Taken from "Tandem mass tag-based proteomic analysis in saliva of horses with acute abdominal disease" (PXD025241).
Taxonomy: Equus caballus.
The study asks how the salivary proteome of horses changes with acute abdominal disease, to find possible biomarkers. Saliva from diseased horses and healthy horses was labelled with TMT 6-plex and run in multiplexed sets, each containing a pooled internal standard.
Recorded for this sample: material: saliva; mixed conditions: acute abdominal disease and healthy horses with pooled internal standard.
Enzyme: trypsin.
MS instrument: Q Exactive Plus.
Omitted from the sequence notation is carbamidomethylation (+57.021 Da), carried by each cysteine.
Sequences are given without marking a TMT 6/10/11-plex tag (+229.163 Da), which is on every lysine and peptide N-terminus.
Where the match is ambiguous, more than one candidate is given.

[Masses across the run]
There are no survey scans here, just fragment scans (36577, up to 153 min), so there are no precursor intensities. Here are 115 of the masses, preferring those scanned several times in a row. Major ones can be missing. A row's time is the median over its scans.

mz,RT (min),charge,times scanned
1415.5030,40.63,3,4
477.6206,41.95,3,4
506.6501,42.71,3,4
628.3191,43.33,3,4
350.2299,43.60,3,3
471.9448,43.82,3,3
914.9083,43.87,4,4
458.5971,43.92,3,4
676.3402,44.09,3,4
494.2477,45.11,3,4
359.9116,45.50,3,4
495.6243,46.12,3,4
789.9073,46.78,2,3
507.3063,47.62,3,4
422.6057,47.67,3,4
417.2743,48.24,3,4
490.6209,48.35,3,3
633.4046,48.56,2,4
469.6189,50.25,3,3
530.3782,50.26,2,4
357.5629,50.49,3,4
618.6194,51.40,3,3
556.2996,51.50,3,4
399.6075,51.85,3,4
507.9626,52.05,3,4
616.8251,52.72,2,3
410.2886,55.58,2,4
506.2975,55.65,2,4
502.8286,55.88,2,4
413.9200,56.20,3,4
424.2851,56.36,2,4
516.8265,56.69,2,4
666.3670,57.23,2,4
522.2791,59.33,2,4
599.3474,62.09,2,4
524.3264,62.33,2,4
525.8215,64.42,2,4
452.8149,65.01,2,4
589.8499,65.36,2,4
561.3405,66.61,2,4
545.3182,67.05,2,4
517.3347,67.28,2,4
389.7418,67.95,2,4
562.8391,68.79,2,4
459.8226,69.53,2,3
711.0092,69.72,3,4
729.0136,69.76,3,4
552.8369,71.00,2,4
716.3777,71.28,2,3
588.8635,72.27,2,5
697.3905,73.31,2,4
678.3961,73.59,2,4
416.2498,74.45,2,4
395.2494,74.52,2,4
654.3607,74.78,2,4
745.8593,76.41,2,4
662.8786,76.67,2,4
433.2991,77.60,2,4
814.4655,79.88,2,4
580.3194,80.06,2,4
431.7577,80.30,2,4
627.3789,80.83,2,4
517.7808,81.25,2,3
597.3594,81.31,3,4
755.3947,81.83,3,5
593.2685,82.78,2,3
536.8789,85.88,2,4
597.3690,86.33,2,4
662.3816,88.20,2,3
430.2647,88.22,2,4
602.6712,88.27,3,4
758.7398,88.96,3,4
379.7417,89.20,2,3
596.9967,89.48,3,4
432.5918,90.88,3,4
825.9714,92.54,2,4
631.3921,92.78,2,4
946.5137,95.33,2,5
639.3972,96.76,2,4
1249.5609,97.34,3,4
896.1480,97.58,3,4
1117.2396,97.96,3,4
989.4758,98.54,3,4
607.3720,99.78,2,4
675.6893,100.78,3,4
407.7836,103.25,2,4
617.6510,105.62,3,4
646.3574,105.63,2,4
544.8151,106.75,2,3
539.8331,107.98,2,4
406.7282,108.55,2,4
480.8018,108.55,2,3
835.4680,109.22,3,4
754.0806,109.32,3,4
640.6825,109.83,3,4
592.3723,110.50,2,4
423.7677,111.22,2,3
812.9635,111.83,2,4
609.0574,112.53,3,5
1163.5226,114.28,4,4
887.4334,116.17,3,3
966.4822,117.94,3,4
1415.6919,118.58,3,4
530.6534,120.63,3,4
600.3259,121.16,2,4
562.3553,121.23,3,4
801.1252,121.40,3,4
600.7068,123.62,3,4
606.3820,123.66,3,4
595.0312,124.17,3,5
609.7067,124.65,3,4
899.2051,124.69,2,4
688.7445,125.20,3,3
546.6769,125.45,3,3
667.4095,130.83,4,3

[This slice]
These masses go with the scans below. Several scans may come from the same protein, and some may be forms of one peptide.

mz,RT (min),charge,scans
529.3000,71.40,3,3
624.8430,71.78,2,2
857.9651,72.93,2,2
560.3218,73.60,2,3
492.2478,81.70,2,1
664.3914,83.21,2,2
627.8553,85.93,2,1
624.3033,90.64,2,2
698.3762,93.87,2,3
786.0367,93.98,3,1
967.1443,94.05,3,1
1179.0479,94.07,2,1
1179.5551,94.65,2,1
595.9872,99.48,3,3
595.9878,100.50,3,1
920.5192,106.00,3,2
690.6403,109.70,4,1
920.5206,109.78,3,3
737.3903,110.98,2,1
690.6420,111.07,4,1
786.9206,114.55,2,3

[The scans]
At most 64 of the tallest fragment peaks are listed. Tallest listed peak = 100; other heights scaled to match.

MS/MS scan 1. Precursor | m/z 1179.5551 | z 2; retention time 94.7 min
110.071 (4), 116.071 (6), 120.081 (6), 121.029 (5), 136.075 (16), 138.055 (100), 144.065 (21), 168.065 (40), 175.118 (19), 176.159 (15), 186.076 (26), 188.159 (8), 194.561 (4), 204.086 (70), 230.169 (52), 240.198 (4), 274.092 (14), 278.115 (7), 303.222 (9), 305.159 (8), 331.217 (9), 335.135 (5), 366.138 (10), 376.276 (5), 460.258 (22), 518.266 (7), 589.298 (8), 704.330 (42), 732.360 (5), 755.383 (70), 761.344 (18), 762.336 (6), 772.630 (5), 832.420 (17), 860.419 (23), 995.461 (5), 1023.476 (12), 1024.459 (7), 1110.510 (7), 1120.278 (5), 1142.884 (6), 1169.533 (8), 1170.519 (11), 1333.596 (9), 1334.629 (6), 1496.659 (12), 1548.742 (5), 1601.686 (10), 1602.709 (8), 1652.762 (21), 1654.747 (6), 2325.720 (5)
Peak labels:
755.383,y6
230.169,tag ion
704.330,b4
860.419,b6
460.258,b2
1652.762,y14
175.118,y1
761.344,b5
832.420,a6
136.075,imm Y
1023.476,b7
1496.659,y12
1601.686,b12
303.222,a1
331.217,b1
1333.596,y11
305.159,y2-NH3
589.298,b3
1169.533,p-H2O 2+
278.115,NY internal
518.266,y4-NH3
1110.510,b8
120.081,imm F
335.135,GYN internal
Suggested sequence: TEEDGVYSVNYDGYNVFR with an M+2 precursor (confidence 99%)
Protein: Lipocalin/cytosolic fatty-acid binding domain-containing protein (A0A3Q2I444)

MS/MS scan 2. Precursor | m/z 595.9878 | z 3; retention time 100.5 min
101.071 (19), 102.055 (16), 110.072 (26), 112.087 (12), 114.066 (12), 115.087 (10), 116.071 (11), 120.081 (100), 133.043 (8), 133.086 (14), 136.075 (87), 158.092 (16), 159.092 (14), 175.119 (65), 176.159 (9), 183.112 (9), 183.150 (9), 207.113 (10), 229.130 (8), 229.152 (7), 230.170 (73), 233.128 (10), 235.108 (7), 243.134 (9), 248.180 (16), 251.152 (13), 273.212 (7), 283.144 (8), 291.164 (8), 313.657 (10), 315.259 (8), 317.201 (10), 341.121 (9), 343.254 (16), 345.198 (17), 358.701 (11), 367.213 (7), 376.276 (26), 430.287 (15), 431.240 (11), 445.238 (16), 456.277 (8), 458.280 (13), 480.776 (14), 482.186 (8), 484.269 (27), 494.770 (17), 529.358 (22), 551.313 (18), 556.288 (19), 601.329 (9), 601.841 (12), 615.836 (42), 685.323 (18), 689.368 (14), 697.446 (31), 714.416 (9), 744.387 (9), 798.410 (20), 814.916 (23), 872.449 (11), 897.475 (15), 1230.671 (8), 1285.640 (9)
Peak labels:
120.081,imm F
136.075,imm Y
230.170,tag ion
175.119,y1
615.836,b8 2+
484.269,b2-NH3
798.410,y6
101.071,imm Q
556.288,y4
551.313,b7 2+
685.323,y5
345.198,b1
494.770,b6 2+
445.238,b5 2+
102.055,imm E
158.092,y1-NH3
897.475,y7
689.368,b9 2+
251.152,b2 2+
112.087,imm R-NH3
872.449,b5-NH3
207.113,YA-CO internal
317.201,a1
1285.640,y10
601.329,PYQVL internal
744.387,b4-NH3
243.134,LE internal
291.164,b3-NH3 2+
229.130,y2-NH3
1230.671,b8
235.108,YA internal
Suggested sequence: DRPYQVLEFYAR (confidence 99%)
Protein: Lipocalin/cytosolic fatty-acid binding domain-containing protein (A0A3Q2I444)

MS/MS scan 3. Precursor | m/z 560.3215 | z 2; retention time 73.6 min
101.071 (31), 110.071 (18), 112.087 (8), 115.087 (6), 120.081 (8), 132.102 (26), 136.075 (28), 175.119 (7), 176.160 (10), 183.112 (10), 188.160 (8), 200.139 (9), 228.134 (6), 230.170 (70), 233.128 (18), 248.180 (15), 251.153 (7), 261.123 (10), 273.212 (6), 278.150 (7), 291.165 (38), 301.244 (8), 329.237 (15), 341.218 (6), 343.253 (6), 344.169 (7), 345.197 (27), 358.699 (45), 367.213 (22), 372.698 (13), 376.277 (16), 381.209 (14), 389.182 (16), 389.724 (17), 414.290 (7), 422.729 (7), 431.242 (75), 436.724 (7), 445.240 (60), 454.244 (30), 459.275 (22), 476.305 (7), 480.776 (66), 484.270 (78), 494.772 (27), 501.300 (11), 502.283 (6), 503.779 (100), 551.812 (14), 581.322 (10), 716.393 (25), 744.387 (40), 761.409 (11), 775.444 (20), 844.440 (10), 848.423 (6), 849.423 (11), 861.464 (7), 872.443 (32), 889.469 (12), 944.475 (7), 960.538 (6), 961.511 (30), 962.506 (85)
Compared with scan 2, this peptide measures about 666.31 Da lighter. The peaks in common include scan 2's b1, b5 2+ and b6 2+. Shifted by that mass: that scan's y6 to 132.102 (y1 here).
Peak labels:
484.270,b2-NH3
230.170,tag ion
445.240,b5 2+
744.387,b4-NH3
872.443,b5-NH3
101.071,imm Q
136.075,imm Y
345.197,b1
494.772,b6 2+
132.102,y1
775.444,y6
389.182,PYQ internal
381.209,b4 2+
551.812,p-NH3 2+
372.698,b4-NH3 2+
889.469,b5
501.300,b2
761.409,b4
581.322,b3-NH3
112.087,imm R-NH3
436.724,b5-NH3 2+
341.218,y3-H2O
Suggested sequence: DRPYQVL (confidence 90%)
Protein: Lipocalin/cytosolic fatty-acid binding domain-containing protein (A0A3Q2I444)

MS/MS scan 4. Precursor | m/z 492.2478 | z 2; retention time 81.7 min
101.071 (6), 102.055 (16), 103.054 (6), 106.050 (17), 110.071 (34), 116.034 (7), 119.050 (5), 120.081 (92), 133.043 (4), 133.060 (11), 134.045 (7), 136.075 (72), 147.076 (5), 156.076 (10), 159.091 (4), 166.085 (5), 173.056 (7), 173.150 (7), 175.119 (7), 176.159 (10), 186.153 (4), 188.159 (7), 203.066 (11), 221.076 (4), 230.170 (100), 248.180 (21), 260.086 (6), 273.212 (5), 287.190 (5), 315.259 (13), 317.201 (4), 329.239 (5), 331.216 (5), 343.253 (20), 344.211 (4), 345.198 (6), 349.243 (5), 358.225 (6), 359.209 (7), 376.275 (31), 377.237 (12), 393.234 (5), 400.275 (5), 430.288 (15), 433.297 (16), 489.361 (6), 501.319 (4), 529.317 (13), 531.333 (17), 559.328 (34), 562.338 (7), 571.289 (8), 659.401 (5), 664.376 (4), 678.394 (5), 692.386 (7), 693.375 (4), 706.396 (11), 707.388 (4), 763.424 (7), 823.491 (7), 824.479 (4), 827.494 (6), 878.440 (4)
Peak labels:
230.170,tag ion
120.081,imm F
559.328,b3
343.253,b1
106.050,y1
531.333,a3
102.055,imm E
430.288,b2
315.259,a1
203.066,y2-H2O
706.396,b4
763.424,b5
260.086,y3-H2O
878.440,b6
221.076,y2
Suggested sequence: ISEFGDS (confidence 98%)
Protein: Lipocalin/cytosolic fatty-acid binding domain-containing protein (A0A3Q2I444)

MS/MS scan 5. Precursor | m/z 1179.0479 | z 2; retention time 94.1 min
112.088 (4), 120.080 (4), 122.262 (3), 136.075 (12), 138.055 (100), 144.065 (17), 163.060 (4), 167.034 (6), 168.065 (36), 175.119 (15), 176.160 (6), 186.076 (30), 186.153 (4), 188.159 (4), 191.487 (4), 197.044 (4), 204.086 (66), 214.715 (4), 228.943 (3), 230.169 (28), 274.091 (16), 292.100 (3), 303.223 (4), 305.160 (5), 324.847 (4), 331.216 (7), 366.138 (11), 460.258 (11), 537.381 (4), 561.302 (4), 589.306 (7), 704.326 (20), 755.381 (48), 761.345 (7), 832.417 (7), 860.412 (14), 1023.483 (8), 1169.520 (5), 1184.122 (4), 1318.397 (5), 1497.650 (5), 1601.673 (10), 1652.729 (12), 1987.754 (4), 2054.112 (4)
Peak labels:
755.381,y6
230.169,tag ion
704.326,b4
175.119,y1
860.412,b6
136.075,imm Y
460.258,b2
1023.483,b7
589.306,b3
832.417,a6
331.216,b1
761.345,b5
305.160,y2-NH3
561.302,a3
120.080,imm F
303.223,a1
112.088,imm R-NH3
Suggested sequence: TEEDGVYSVNYDGYNVFR with an M+1 precursor (confidence 50%) / TEEDGVYSVN[Deamidated]YDGYNVFR (confidence 45%)
Either deamidation, or the instrument picked a heavier isotope.
Protein: Lipocalin/cytosolic fatty-acid binding domain-containing protein (A0A3Q2I444)

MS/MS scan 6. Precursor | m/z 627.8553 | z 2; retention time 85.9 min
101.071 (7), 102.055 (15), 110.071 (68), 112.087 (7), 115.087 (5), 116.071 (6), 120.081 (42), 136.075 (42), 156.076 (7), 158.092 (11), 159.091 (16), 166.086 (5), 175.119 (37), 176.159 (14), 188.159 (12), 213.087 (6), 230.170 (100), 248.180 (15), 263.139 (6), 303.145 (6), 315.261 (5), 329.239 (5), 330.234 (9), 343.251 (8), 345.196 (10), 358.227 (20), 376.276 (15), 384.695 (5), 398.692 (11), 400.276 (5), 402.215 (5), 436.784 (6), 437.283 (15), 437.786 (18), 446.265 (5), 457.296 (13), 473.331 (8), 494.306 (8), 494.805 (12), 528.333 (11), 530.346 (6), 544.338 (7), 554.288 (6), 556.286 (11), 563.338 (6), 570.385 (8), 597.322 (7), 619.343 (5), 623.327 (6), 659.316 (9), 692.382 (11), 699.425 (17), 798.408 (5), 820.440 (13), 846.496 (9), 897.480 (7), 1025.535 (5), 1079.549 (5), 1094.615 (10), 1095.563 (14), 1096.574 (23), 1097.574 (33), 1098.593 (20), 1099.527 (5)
Relative to scan 2, the neutral mass is about 531.25 Da lighter. Recurring here: that scan's y1, y4, y6 and y7. Shifted by that mass: scan 2's b8 to 699.425 (b4 here).
Peak labels:
230.170,tag ion
136.075,imm Y
120.081,imm F
175.119,y1
358.227,b1
699.425,b4
102.055,imm E
457.296,b2
158.092,y1-NH3
556.286,y4
330.234,a1
846.496,b5
570.385,b3
897.480,y7
101.071,imm Q
112.087,imm R-NH3
798.408,y6
619.343,p-NH3 2+
Suggested sequence: QVLEFYAR (confidence 99%)
Protein: Lipocalin/cytosolic fatty-acid binding domain-containing protein (A0A3Q2I444)

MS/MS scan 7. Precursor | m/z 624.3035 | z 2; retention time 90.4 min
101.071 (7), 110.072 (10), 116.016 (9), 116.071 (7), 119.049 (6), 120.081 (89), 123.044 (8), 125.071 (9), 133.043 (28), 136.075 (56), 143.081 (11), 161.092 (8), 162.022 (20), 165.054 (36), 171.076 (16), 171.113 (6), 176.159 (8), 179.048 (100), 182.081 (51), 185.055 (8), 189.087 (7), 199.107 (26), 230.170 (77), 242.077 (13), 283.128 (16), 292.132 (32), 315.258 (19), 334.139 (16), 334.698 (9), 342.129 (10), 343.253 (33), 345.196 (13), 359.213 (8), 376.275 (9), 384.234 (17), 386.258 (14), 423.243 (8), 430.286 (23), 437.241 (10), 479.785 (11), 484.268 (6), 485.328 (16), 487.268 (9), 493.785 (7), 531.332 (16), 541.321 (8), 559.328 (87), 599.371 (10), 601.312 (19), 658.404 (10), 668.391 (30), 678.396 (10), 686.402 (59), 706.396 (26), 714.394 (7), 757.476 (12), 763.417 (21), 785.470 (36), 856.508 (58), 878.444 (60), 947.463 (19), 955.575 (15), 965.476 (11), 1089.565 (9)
Compared with scan 4, this peptide measures about 264.11 Da heavier. The peaks in common include scan 4's b1, b2, b3, b4, b5 and b6.
Peak labels:
120.081,imm F
559.328,b3
230.170,tag ion
878.444,b6
136.075,imm Y
182.081,y1
343.253,b1
706.396,b4
430.286,b2
763.417,b5
315.258,a1
947.463,b7-H2O
531.332,a3
334.139,EFG internal
283.128,y2
965.476,b7
678.396,a4
541.321,b3-H2O
Suggested sequence: ISEFGDSTY (confidence 99%)
Protein: Lipocalin/cytosolic fatty-acid binding domain-containing protein (A0A3Q2I444)

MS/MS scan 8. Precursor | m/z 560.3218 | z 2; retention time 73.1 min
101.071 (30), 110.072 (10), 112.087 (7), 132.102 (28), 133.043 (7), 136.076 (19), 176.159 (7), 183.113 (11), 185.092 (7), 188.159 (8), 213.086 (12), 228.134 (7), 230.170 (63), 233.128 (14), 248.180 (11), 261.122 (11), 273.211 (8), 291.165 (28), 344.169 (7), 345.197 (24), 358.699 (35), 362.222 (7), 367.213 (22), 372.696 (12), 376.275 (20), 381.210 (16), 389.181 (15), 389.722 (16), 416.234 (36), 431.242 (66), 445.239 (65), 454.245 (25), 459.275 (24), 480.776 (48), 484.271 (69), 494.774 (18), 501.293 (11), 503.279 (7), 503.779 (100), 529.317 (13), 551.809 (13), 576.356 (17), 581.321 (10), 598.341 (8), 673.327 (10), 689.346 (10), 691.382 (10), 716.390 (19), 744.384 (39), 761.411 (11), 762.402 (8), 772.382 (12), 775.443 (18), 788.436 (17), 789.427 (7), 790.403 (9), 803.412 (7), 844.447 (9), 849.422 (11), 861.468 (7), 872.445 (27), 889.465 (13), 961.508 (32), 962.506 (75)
Same precursor as scan 3. The peaks in common include scan 3's b2, b4, b4 2+, b5, b5 2+, b6 2+, y1 and y6.
Peak labels:
484.271,b2-NH3
445.239,b5 2+
230.170,tag ion
744.384,b4-NH3
101.071,imm Q
132.102,y1
872.445,b5-NH3
345.197,b1
136.076,imm Y
494.774,b6 2+
775.443,y6
381.210,b4 2+
389.181,PYQ internal
551.809,p-NH3 2+
889.465,b5
372.696,b4-NH3 2+
501.293,b2
761.411,b4
581.321,b3-NH3
598.341,b3
112.087,imm R-NH3
Suggested sequence: DRPYQVL (confidence 95%)
Protein: Lipocalin/cytosolic fatty-acid binding domain-containing protein (A0A3Q2I444)

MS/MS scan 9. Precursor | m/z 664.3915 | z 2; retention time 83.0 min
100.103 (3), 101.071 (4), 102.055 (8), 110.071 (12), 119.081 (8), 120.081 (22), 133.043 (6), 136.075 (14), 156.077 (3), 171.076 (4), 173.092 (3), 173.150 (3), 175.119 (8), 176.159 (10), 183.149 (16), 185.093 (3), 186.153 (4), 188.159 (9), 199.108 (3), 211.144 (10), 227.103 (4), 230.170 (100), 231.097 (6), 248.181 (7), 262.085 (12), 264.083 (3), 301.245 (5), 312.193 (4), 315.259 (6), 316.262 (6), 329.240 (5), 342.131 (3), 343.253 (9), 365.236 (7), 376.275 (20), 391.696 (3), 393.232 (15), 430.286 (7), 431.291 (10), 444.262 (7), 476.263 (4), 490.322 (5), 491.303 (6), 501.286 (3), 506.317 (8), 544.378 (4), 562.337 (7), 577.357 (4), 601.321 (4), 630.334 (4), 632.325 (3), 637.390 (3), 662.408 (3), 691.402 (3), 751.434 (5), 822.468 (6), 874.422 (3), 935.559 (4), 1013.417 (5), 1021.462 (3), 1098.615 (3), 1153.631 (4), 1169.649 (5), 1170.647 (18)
Peak labels:
230.170,tag ion
120.081,imm F
376.275,y1
393.232,b1
136.075,imm Y
506.317,b2
365.236,a1
822.468,y5
490.322,y2
751.434,y4
577.357,b3
935.559,y6
637.390,y3
691.402,b4
Suggested sequence: YLANFNK (confidence 99%)
Protein: Lipocalin/cytosolic fatty-acid binding domain-containing protein (A0A3Q2I444)

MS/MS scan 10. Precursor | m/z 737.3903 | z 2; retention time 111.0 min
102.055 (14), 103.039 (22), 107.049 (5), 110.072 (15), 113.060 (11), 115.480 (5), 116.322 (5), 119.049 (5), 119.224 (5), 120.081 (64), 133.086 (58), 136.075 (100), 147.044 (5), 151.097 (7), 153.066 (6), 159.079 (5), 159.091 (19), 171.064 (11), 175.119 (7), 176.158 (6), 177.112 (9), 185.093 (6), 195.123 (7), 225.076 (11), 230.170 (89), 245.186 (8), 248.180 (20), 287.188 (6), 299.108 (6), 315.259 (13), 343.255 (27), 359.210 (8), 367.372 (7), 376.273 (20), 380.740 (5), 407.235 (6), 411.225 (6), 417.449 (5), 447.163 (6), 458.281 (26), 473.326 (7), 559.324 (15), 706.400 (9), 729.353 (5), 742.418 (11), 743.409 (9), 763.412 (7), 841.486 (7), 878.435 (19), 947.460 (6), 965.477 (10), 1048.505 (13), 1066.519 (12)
Relative to scan 7, the neutral mass is about 226.17 Da heavier. Shared peaks include that scan's b1, b3, b4, b5, b6 and b7.
Peak labels:
136.075,imm Y
230.170,tag ion
120.081,imm F
343.255,b1
878.435,b6
559.324,b3
102.055,imm E
1048.505,b8-H2O
315.259,a1
1066.519,b8
965.477,b7
706.400,b4
245.186,y2
763.412,b5
947.460,b7-H2O
Suggested sequence: ISEFGDSTYII (confidence 99%)
Protein: Lipocalin/cytosolic fatty-acid binding domain-containing protein (A0A3Q2I444)

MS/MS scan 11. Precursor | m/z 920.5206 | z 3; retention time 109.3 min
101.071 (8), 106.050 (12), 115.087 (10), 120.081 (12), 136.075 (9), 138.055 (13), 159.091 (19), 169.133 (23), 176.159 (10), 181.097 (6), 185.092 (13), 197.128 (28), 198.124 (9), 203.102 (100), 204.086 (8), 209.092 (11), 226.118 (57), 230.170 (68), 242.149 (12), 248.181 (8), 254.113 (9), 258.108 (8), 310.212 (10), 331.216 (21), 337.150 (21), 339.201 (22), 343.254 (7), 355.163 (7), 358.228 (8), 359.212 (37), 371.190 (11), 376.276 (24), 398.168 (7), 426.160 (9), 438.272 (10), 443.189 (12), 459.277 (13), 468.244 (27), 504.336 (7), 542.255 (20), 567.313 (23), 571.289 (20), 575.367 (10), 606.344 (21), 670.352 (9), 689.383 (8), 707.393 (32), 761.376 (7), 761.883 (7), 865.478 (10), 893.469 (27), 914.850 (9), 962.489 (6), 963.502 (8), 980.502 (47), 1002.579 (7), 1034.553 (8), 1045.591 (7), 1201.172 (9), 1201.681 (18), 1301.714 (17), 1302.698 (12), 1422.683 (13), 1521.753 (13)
Peak labels:
230.170,tag ion
359.212,b1
376.276,y1
331.216,a1
571.289,b3
1201.681,y17 2+ M+1
120.081,imm F
575.367,y3
670.352,b4
1201.172,y17 2+
914.850,p-NH3 3+
963.502,b13-NH3 2+
101.071,imm Q
504.336,y2
1045.591,y14 2+
Suggested sequence: EPDVSPELKNEFVEIAQK (confidence 90%)
Protein: Lipocalin/cytosolic fatty-acid binding domain-containing protein (A0A3Q2I444)

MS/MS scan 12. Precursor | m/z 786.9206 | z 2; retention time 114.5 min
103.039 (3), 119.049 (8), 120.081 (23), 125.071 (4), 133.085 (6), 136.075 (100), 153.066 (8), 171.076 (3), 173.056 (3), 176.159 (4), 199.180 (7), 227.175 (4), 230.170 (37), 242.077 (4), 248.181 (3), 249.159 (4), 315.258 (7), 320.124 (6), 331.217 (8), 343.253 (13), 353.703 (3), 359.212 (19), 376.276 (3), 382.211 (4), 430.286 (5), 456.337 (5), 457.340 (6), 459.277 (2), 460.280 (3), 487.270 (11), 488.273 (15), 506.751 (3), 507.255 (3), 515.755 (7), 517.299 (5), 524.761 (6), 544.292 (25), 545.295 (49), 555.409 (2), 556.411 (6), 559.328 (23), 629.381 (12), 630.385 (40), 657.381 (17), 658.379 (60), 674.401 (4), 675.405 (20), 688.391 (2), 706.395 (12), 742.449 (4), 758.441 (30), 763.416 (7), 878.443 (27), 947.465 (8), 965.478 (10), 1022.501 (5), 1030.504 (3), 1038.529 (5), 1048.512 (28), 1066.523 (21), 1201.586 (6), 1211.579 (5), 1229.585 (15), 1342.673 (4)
Compared with scan 10, this peptide measures about 99.06 Da heavier. Recurring here: that scan's b1, b3, b4, b5, b6, b7 and b8.
Peak labels:
136.075,imm Y
230.170,tag ion
1048.512,b8-H2O
878.443,b6
120.081,imm F
559.328,b3
1066.523,b8
1229.585,b9
343.253,b1
706.395,b4
965.478,b7
947.465,b7-H2O
763.416,b5
315.258,a1
1201.586,a9
320.124,FGD internal
1211.579,b9-H2O
1038.529,a8
430.286,b2
1342.673,b10
688.391,b4-H2O
Suggested sequence: ISEFGDSTYIIV (confidence 99%)
Protein: Lipocalin/cytosolic fatty-acid binding domain-containing protein (A0A3Q2I444)

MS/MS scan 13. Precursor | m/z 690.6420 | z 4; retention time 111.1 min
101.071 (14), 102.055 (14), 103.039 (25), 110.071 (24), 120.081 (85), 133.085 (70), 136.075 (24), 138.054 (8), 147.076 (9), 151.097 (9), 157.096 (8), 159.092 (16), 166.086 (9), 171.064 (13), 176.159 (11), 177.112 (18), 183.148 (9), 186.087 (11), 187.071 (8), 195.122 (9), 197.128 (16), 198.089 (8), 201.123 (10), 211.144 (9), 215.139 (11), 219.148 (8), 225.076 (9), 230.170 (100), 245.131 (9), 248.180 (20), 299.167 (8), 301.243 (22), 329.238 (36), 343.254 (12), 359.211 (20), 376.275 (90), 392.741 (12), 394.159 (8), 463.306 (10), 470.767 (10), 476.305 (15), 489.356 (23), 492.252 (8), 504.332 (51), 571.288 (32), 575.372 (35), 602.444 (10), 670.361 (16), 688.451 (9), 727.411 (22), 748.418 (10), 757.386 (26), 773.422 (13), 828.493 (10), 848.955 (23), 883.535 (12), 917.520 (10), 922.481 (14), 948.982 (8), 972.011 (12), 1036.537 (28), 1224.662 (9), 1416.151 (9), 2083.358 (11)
Same neutral mass as scan 11, at another charge, but 2 min later. Shared peaks include scan 11's b1, b3, b4, y1, y2 and y3.
Peak labels:
230.170,tag ion
376.275,y1
120.081,imm F
504.332,y2
575.372,y3
571.288,b3
1036.537,b14 2+
757.386,b5
848.955,b11 2+
727.411,b9 2+
359.211,b1
670.361,b4
101.071,imm Q
102.055,imm E
922.481,b12 2+
972.011,b13 2+
748.418,KNEF internal
688.451,y4
Suggested sequence: EPDVSPELKNEFVEIAQK (confidence 99%)
Protein: Lipocalin/cytosolic fatty-acid binding domain-containing protein (A0A3Q2I444)

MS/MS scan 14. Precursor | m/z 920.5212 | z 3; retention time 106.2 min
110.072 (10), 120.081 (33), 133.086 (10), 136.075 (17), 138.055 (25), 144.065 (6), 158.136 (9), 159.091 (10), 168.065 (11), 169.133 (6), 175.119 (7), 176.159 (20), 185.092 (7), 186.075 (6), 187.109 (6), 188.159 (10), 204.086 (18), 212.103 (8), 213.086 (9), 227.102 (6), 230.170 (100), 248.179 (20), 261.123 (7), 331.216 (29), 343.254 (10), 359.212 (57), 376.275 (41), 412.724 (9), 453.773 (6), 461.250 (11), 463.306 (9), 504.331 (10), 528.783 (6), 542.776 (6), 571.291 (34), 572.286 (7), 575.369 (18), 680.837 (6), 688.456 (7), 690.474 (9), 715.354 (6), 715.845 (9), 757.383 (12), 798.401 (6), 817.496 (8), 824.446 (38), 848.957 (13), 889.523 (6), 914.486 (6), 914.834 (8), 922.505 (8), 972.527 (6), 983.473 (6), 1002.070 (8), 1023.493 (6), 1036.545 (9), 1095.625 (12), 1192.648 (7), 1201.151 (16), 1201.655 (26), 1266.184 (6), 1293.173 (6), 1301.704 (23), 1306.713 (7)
Same precursor as scan 11, but 3 min earlier. Shared peaks include that scan's b1, b3, y1, y2, y3 and y17 2+.
Peak labels:
230.170,tag ion
359.212,b1
376.275,y1
571.291,b3
120.081,imm F
331.216,a1
1201.655,y17 2+ M+1
575.369,y3
1201.151,y17 2+
848.957,b11 2+
757.383,b5
504.331,y2
1036.545,b14 2+
817.496,y5
1002.070,y13 2+
914.834,p-NH3 3+
922.505,b12 2+
1192.648,b17 2+
688.456,y4
1306.713,y9
983.473,b7
Suggested sequence: EPDVSPELKNEFVEIAQK (confidence 99%)
Protein: Lipocalin/cytosolic fatty-acid binding domain-containing protein (A0A3Q2I444)

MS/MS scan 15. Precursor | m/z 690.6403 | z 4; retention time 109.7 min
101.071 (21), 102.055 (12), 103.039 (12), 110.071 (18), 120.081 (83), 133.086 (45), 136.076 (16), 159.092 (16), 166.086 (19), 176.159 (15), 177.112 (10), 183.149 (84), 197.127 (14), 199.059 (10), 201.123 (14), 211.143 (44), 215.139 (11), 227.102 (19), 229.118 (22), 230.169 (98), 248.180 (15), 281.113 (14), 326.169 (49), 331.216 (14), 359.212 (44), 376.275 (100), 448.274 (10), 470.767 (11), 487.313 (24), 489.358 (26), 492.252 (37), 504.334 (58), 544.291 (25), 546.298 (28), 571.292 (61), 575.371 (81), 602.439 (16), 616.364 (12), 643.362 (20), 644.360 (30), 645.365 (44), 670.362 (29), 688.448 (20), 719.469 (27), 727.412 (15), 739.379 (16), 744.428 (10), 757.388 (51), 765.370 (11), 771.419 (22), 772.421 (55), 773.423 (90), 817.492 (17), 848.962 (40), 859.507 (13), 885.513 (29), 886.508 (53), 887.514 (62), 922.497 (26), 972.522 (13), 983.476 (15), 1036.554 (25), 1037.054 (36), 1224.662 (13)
The same precursor as scan 13. Recurring here: that scan's b9 2+, b11 2+, b12 2+, b14 2+, y1, y2, y3 and y4.
Peak labels:
376.275,y1
230.169,tag ion
120.081,imm F
575.371,y3
571.292,b3
504.334,y2
757.388,b5
359.212,b1
848.962,b11 2+
1037.054,b14 2+ M+1
670.362,b4
922.497,b12 2+
1036.554,b14 2+
487.313,y2-NH3
101.071,imm Q
688.448,y4
817.492,y5
739.379,b5-H2O
727.412,b9 2+
983.476,b7
331.216,a1
102.055,imm E
Suggested sequence: EPDVSPELKNEFVEIAQK (confidence 99%)
Protein: Lipocalin/cytosolic fatty-acid binding domain-containing protein (A0A3Q2I444)

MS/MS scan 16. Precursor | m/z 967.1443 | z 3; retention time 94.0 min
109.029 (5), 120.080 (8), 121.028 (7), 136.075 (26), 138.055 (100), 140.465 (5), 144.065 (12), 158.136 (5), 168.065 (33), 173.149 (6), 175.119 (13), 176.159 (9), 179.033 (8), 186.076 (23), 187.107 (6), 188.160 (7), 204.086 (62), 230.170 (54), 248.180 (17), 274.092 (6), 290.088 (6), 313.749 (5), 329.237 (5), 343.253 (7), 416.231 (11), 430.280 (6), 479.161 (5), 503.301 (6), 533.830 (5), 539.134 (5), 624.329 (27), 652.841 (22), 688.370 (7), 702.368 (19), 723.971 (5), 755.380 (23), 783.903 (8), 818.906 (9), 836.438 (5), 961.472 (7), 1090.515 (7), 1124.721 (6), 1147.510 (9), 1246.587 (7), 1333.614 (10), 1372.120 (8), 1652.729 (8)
Peak labels:
230.170,tag ion
624.329,b7 2+
136.075,imm Y
755.380,y6
652.841,b8 2+
702.368,b9 2+
175.119,y1
416.231,b2
1333.614,y11
1147.510,y9
818.906,b11-NH3 2+
120.080,imm F
783.903,b10 2+
961.472,p-NH3 3+
1246.587,y10
Suggested sequence: ADKTEEDGVYSVNYDGYNVFR (confidence 90%)
Protein: Lipocalin/cytosolic fatty-acid binding domain-containing protein (A0A3Q2I444)

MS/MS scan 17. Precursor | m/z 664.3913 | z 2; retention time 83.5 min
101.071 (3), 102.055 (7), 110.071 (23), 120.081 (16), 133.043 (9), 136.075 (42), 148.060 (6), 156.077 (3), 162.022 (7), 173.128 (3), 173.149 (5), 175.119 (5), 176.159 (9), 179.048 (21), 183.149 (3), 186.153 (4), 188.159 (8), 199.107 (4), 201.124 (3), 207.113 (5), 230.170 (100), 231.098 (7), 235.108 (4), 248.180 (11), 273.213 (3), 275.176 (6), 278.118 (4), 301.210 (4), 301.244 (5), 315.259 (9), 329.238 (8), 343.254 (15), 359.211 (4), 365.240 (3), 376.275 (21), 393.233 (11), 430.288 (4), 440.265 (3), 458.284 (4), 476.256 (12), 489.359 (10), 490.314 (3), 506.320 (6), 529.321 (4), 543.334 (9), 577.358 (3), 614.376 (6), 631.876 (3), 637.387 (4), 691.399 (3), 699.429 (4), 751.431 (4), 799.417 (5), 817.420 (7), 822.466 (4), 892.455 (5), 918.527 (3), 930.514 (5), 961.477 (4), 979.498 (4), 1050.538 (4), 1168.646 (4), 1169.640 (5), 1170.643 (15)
The same precursor as scan 9. The peaks in common include that scan's b2, b3, b4, y1, y2, y3, y4 and y5.
Peak labels:
230.170,tag ion
136.075,imm Y
376.275,y1
120.081,imm F
393.233,b1
506.320,b2
637.387,y3
822.466,y5
751.431,y4
365.240,a1
490.314,y2
577.358,b3
691.399,b4
918.527,y6-NH3
Suggested sequence: YLANFNK (confidence 85%)
Protein: Lipocalin/cytosolic fatty-acid binding domain-containing protein (A0A3Q2I444)

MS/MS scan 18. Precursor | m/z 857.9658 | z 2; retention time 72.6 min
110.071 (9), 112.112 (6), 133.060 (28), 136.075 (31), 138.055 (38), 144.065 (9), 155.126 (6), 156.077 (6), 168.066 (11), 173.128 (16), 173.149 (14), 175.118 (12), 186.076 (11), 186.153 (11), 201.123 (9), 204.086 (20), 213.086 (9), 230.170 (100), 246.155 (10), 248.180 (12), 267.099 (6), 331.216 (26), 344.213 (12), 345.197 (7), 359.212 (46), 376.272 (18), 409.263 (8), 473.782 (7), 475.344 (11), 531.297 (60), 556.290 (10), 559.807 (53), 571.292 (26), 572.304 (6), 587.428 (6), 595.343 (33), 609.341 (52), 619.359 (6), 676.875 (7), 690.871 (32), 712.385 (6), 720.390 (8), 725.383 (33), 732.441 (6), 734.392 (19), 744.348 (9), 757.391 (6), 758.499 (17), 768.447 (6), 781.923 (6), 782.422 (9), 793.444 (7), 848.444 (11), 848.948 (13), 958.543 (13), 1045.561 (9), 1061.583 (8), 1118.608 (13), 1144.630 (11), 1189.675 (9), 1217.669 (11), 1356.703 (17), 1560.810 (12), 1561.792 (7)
Compared with scan 15, the neutral mass is about 1044.62 Da lighter. Shared peaks include that scan's b1, b3 and b5.
Peak labels:
230.170,tag ion
359.212,b1
571.292,b3
331.216,a1
1356.703,y10
848.948,p-H2O 2+
958.543,y6
1144.630,y8
1045.561,y7
619.359,y3
757.391,b5
732.441,y4
Suggested sequence: EPDVSPELKNE (confidence 99%)
Protein: Lipocalin/cytosolic fatty-acid binding domain-containing protein (A0A3Q2I444)

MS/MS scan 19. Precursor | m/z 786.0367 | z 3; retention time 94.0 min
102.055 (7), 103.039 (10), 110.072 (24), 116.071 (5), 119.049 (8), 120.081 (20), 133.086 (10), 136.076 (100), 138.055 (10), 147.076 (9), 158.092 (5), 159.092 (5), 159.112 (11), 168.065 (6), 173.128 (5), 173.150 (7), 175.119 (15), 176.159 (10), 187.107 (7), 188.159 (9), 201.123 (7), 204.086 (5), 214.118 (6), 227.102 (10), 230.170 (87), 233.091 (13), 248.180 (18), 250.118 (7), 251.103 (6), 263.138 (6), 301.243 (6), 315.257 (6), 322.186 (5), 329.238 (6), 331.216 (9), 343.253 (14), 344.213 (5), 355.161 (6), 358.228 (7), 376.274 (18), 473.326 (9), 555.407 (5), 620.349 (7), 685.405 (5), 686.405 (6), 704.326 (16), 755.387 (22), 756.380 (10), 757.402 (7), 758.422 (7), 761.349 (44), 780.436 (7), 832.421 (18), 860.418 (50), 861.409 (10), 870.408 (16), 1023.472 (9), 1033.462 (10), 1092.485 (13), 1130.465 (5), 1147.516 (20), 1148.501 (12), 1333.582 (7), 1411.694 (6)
Against scan 16, the neutral mass is about 543.32 Da lighter. Shared peaks include that scan's y1, y6 and y9.
Peak labels:
136.076,imm Y
230.170,tag ion
860.418,b6
761.349,b5
755.387,y6
120.081,imm F
1147.516,y9
832.421,a6
870.408,y7
704.326,b4
175.119,y1
1092.485,b8-H2O
233.091,YS-H2O internal
159.112,SV-CO internal
1033.462,y8
331.216,b1
1023.472,b7
102.055,imm E
187.107,SV internal
263.138,VY internal
214.118,VN internal
251.103,YS internal
322.186,y2
158.092,y1-NH3
Suggested sequence: TEEDGVYSVNYDGYNVFR (confidence 99%)
Protein: Lipocalin/cytosolic fatty-acid binding domain-containing protein (A0A3Q2I444)

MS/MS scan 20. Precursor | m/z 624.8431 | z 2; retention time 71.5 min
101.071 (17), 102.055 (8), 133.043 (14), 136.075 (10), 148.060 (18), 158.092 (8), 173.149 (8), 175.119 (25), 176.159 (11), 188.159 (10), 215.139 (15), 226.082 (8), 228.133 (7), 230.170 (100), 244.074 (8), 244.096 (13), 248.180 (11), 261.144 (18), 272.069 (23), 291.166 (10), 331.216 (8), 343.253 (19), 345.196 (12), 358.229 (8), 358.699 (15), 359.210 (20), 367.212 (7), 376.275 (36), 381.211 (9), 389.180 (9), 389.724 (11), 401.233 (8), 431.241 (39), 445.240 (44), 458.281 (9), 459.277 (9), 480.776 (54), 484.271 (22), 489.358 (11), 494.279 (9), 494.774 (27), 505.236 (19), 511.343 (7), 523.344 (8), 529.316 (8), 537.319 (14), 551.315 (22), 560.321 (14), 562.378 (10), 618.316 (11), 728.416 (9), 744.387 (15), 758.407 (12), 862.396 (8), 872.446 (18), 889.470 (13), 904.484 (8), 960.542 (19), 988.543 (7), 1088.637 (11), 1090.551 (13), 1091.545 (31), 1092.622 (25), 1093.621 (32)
Against scan 8, this peptide measures about 129.04 Da heavier. Recurring here: scan 8's b1, b4 2+, b5, b5 2+ and b6 2+. Moved by the same mass: scan 8's y1 to 261.144 (y2 here), y6 to 904.484 (y7 here).
Peak labels:
230.170,tag ion
445.240,b5 2+
494.774,b6 2+
484.271,b2-NH3
551.315,b7 2+
960.542,a6
872.446,b5-NH3
148.060,y1
261.144,y2
101.071,imm Q
744.387,b4-NH3
889.470,b5
345.196,b1
136.075,imm Y
389.180,PYQ internal
381.211,b4 2+
904.484,y7
102.055,imm E
988.543,b6
Suggested sequence: DRPYQVLE (confidence 95%)
Protein: Lipocalin/cytosolic fatty-acid binding domain-containing protein (A0A3Q2I444)

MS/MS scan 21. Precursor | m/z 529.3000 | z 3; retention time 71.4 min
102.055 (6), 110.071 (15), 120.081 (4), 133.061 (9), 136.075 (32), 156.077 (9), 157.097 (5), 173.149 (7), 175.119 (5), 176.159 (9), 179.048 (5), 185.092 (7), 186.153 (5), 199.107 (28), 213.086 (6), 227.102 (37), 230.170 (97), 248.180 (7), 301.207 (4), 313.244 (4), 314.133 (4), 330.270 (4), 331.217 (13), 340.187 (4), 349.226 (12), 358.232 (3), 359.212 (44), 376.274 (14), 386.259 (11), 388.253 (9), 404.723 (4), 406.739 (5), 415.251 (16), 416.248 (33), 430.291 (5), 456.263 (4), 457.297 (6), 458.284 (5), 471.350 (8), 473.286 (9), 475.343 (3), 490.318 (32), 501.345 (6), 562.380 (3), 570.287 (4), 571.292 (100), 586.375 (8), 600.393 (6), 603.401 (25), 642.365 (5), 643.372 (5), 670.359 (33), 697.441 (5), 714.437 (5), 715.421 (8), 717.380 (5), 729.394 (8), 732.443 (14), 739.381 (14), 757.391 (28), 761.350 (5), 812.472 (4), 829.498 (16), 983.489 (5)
Against scan 18, this peptide measures about 129.04 Da lighter. The peaks in common include that scan's b1, b3 and b5. Moved by the same mass: scan 18's y3 to 490.318 (y2 here), y4 to 603.401 (y3 here), y6 to 829.498 (y5 here).
Peak labels:
571.292,b3
230.170,tag ion
359.212,b1
227.102,PE internal
670.359,b4
490.318,y2
757.391,b5
199.107,PE-CO internal
603.401,y3
415.251,y5 2+
829.498,y5
739.381,b5-H2O
732.443,y4
331.217,a1
473.286,y2-NH3
133.061,y1
586.375,y3-NH3
471.350,LK internal
729.394,a5
715.421,y4-NH3
185.092,SP internal
102.055,imm E
600.393,ELK internal
213.086,PD internal
406.739,y5-NH3 2+
983.489,b7
714.437,y4-H2O
157.097,SP-CO internal
642.365,a4
697.441,PELK internal
812.472,y5-NH3
340.187,PEL internal
456.263,b2
314.133,SPE internal
Suggested sequence: EPDVSPELKN (confidence 99%)
Protein: Lipocalin/cytosolic fatty-acid binding domain-containing protein (A0A3Q2I444)

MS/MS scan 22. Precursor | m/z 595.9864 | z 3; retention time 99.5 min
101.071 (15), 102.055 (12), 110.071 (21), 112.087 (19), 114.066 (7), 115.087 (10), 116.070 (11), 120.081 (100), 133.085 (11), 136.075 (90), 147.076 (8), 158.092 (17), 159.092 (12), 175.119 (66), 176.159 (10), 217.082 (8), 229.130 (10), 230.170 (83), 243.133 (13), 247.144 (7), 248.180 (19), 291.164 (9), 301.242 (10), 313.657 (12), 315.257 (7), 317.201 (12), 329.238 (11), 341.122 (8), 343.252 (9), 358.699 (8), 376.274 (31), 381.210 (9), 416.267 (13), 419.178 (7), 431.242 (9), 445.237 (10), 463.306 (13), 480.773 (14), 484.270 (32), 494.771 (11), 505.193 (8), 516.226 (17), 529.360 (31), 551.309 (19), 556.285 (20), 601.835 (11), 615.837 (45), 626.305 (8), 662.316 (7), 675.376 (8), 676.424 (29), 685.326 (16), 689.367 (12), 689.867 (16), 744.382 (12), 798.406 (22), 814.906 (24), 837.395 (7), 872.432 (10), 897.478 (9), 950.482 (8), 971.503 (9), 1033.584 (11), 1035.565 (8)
The same precursor as scan 2. Recurring here: that scan's b7 2+, b8 2+, b9 2+, y1, y4, y5, y6 and y7.
Peak labels:
120.081,imm F
136.075,imm Y
230.170,tag ion
175.119,y1
615.837,b8 2+
484.270,b2-NH3
798.406,y6
556.285,y4
112.087,imm R-NH3
551.309,b7 2+
158.092,y1-NH3
685.326,y5
689.867,b9 2+ M+1
101.071,imm Q
243.133,LE internal
689.367,b9 2+
744.382,b4-NH3
102.055,imm E
317.201,a1
494.771,b6 2+
872.432,b5-NH3
229.130,y2-NH3
445.237,b5 2+
971.503,b6-NH3
291.164,b3-NH3 2+
381.210,b4 2+
897.478,y7
Suggested sequence: DRPYQVLEFYAR (confidence 99%)
Protein: Lipocalin/cytosolic fatty-acid binding domain-containing protein (A0A3Q2I444)

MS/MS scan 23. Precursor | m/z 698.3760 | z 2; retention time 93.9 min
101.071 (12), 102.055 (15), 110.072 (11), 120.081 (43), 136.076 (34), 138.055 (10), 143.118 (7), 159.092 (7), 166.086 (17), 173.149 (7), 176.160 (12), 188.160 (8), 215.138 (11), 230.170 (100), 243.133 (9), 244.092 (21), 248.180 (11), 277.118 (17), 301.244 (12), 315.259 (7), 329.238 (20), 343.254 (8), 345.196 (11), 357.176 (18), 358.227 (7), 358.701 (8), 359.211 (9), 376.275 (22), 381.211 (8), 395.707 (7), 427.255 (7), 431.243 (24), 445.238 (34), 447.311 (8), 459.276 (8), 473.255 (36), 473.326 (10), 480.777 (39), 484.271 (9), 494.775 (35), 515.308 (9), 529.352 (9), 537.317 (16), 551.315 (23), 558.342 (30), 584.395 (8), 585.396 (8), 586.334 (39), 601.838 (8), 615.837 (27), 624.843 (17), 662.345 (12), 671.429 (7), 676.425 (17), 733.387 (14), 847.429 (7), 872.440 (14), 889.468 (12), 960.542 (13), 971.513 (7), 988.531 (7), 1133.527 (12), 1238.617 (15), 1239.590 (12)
Compared with scan 20, this peptide measures about 147.07 Da heavier. The peaks in common include scan 20's b1, b4 2+, b5, b5 2+, b6, b6 2+ and b7 2+.
Peak labels:
230.170,tag ion
120.081,imm F
494.775,b6 2+
136.076,imm Y
445.238,b5 2+
615.837,b8 2+
551.315,b7 2+
166.086,y1
277.118,y2-H2O
102.055,imm E
872.440,b5-NH3
960.542,a6
889.468,b5
101.071,imm Q
345.196,b1
484.271,b2-NH3
381.211,b4 2+
988.531,b6
971.513,b6-NH3
Suggested sequence: DRPYQVLEF (confidence 99%)
Protein: Lipocalin/cytosolic fatty-acid binding domain-containing protein (A0A3Q2I444)

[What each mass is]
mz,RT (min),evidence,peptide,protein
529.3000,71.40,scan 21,EPDVSPELKN,Lipocalin/cytosolic fatty-acid binding domain-containing protein (A0A3Q2I444)
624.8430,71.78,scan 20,DRPYQVLE,Lipocalin/cytosolic fatty-acid binding domain-containing protein (A0A3Q2I444)
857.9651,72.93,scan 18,EPDVSPELKNE,Lipocalin/cytosolic fatty-acid binding domain-containing protein (A0A3Q2I444)
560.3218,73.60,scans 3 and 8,DRPYQVL,Lipocalin/cytosolic fatty-acid binding domain-containing protein (A0A3Q2I444)
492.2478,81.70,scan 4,ISEFGDS,Lipocalin/cytosolic fatty-acid binding domain-containing protein (A0A3Q2I444)
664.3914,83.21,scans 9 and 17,YLANFNK,Lipocalin/cytosolic fatty-acid binding domain-containing protein (A0A3Q2I444)
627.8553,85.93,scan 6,QVLEFYAR,Lipocalin/cytosolic fatty-acid binding domain-containing protein (A0A3Q2I444)
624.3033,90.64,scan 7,ISEFGDSTY,Lipocalin/cytosolic fatty-acid binding domain-containing protein (A0A3Q2I444)
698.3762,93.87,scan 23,DRPYQVLEF,Lipocalin/cytosolic fatty-acid binding domain-containing protein (A0A3Q2I444)
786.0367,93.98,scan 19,TEEDGVYSVNYDGYNVFR,Lipocalin/cytosolic fatty-acid binding domain-containing protein (A0A3Q2I444)
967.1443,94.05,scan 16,ADKTEEDGVYSVNYDGYNVFR,Lipocalin/cytosolic fatty-acid binding domain-containing protein (A0A3Q2I444)
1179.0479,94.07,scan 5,TEEDGVYSVNYDGYNVFR with an M+1 precursor (uncertain),Lipocalin/cytosolic fatty-acid binding domain-containing protein (A0A3Q2I444)
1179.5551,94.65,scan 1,TEEDGVYSVNYDGYNVFR with an M+2 precursor,Lipocalin/cytosolic fatty-acid binding domain-containing protein (A0A3Q2I444)
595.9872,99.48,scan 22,DRPYQVLEFYAR,Lipocalin/cytosolic fatty-acid binding domain-containing protein (A0A3Q2I444)
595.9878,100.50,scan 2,DRPYQVLEFYAR,Lipocalin/cytosolic fatty-acid binding domain-containing protein (A0A3Q2I444)
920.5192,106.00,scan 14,EPDVSPELKNEFVEIAQK,Lipocalin/cytosolic fatty-acid binding domain-containing protein (A0A3Q2I444)
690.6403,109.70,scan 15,EPDVSPELKNEFVEIAQK,Lipocalin/cytosolic fatty-acid binding domain-containing protein (A0A3Q2I444)
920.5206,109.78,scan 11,EPDVSPELKNEFVEIAQK,Lipocalin/cytosolic fatty-acid binding domain-containing protein (A0A3Q2I444)
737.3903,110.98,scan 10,ISEFGDSTYII,Lipocalin/cytosolic fatty-acid binding domain-containing protein (A0A3Q2I444)
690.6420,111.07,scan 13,EPDVSPELKNEFVEIAQK,Lipocalin/cytosolic fatty-acid binding domain-containing protein (A0A3Q2I444)
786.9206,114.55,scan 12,ISEFGDSTYIIV,Lipocalin/cytosolic fatty-acid binding domain-containing protein (A0A3Q2I444)

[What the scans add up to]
- Scans 1, 2, 3, 4, 5, 6, 7, 8, 9, 10, 11, 12, 13, 14, 15, 16, 17, 18, 19, 20, 21, 22 and 23: 15 peptides of Lipocalin/cytosolic fatty-acid binding domain-containing protein (A0A3Q2I444). These scans cover residues 97-166 of its 194 residues.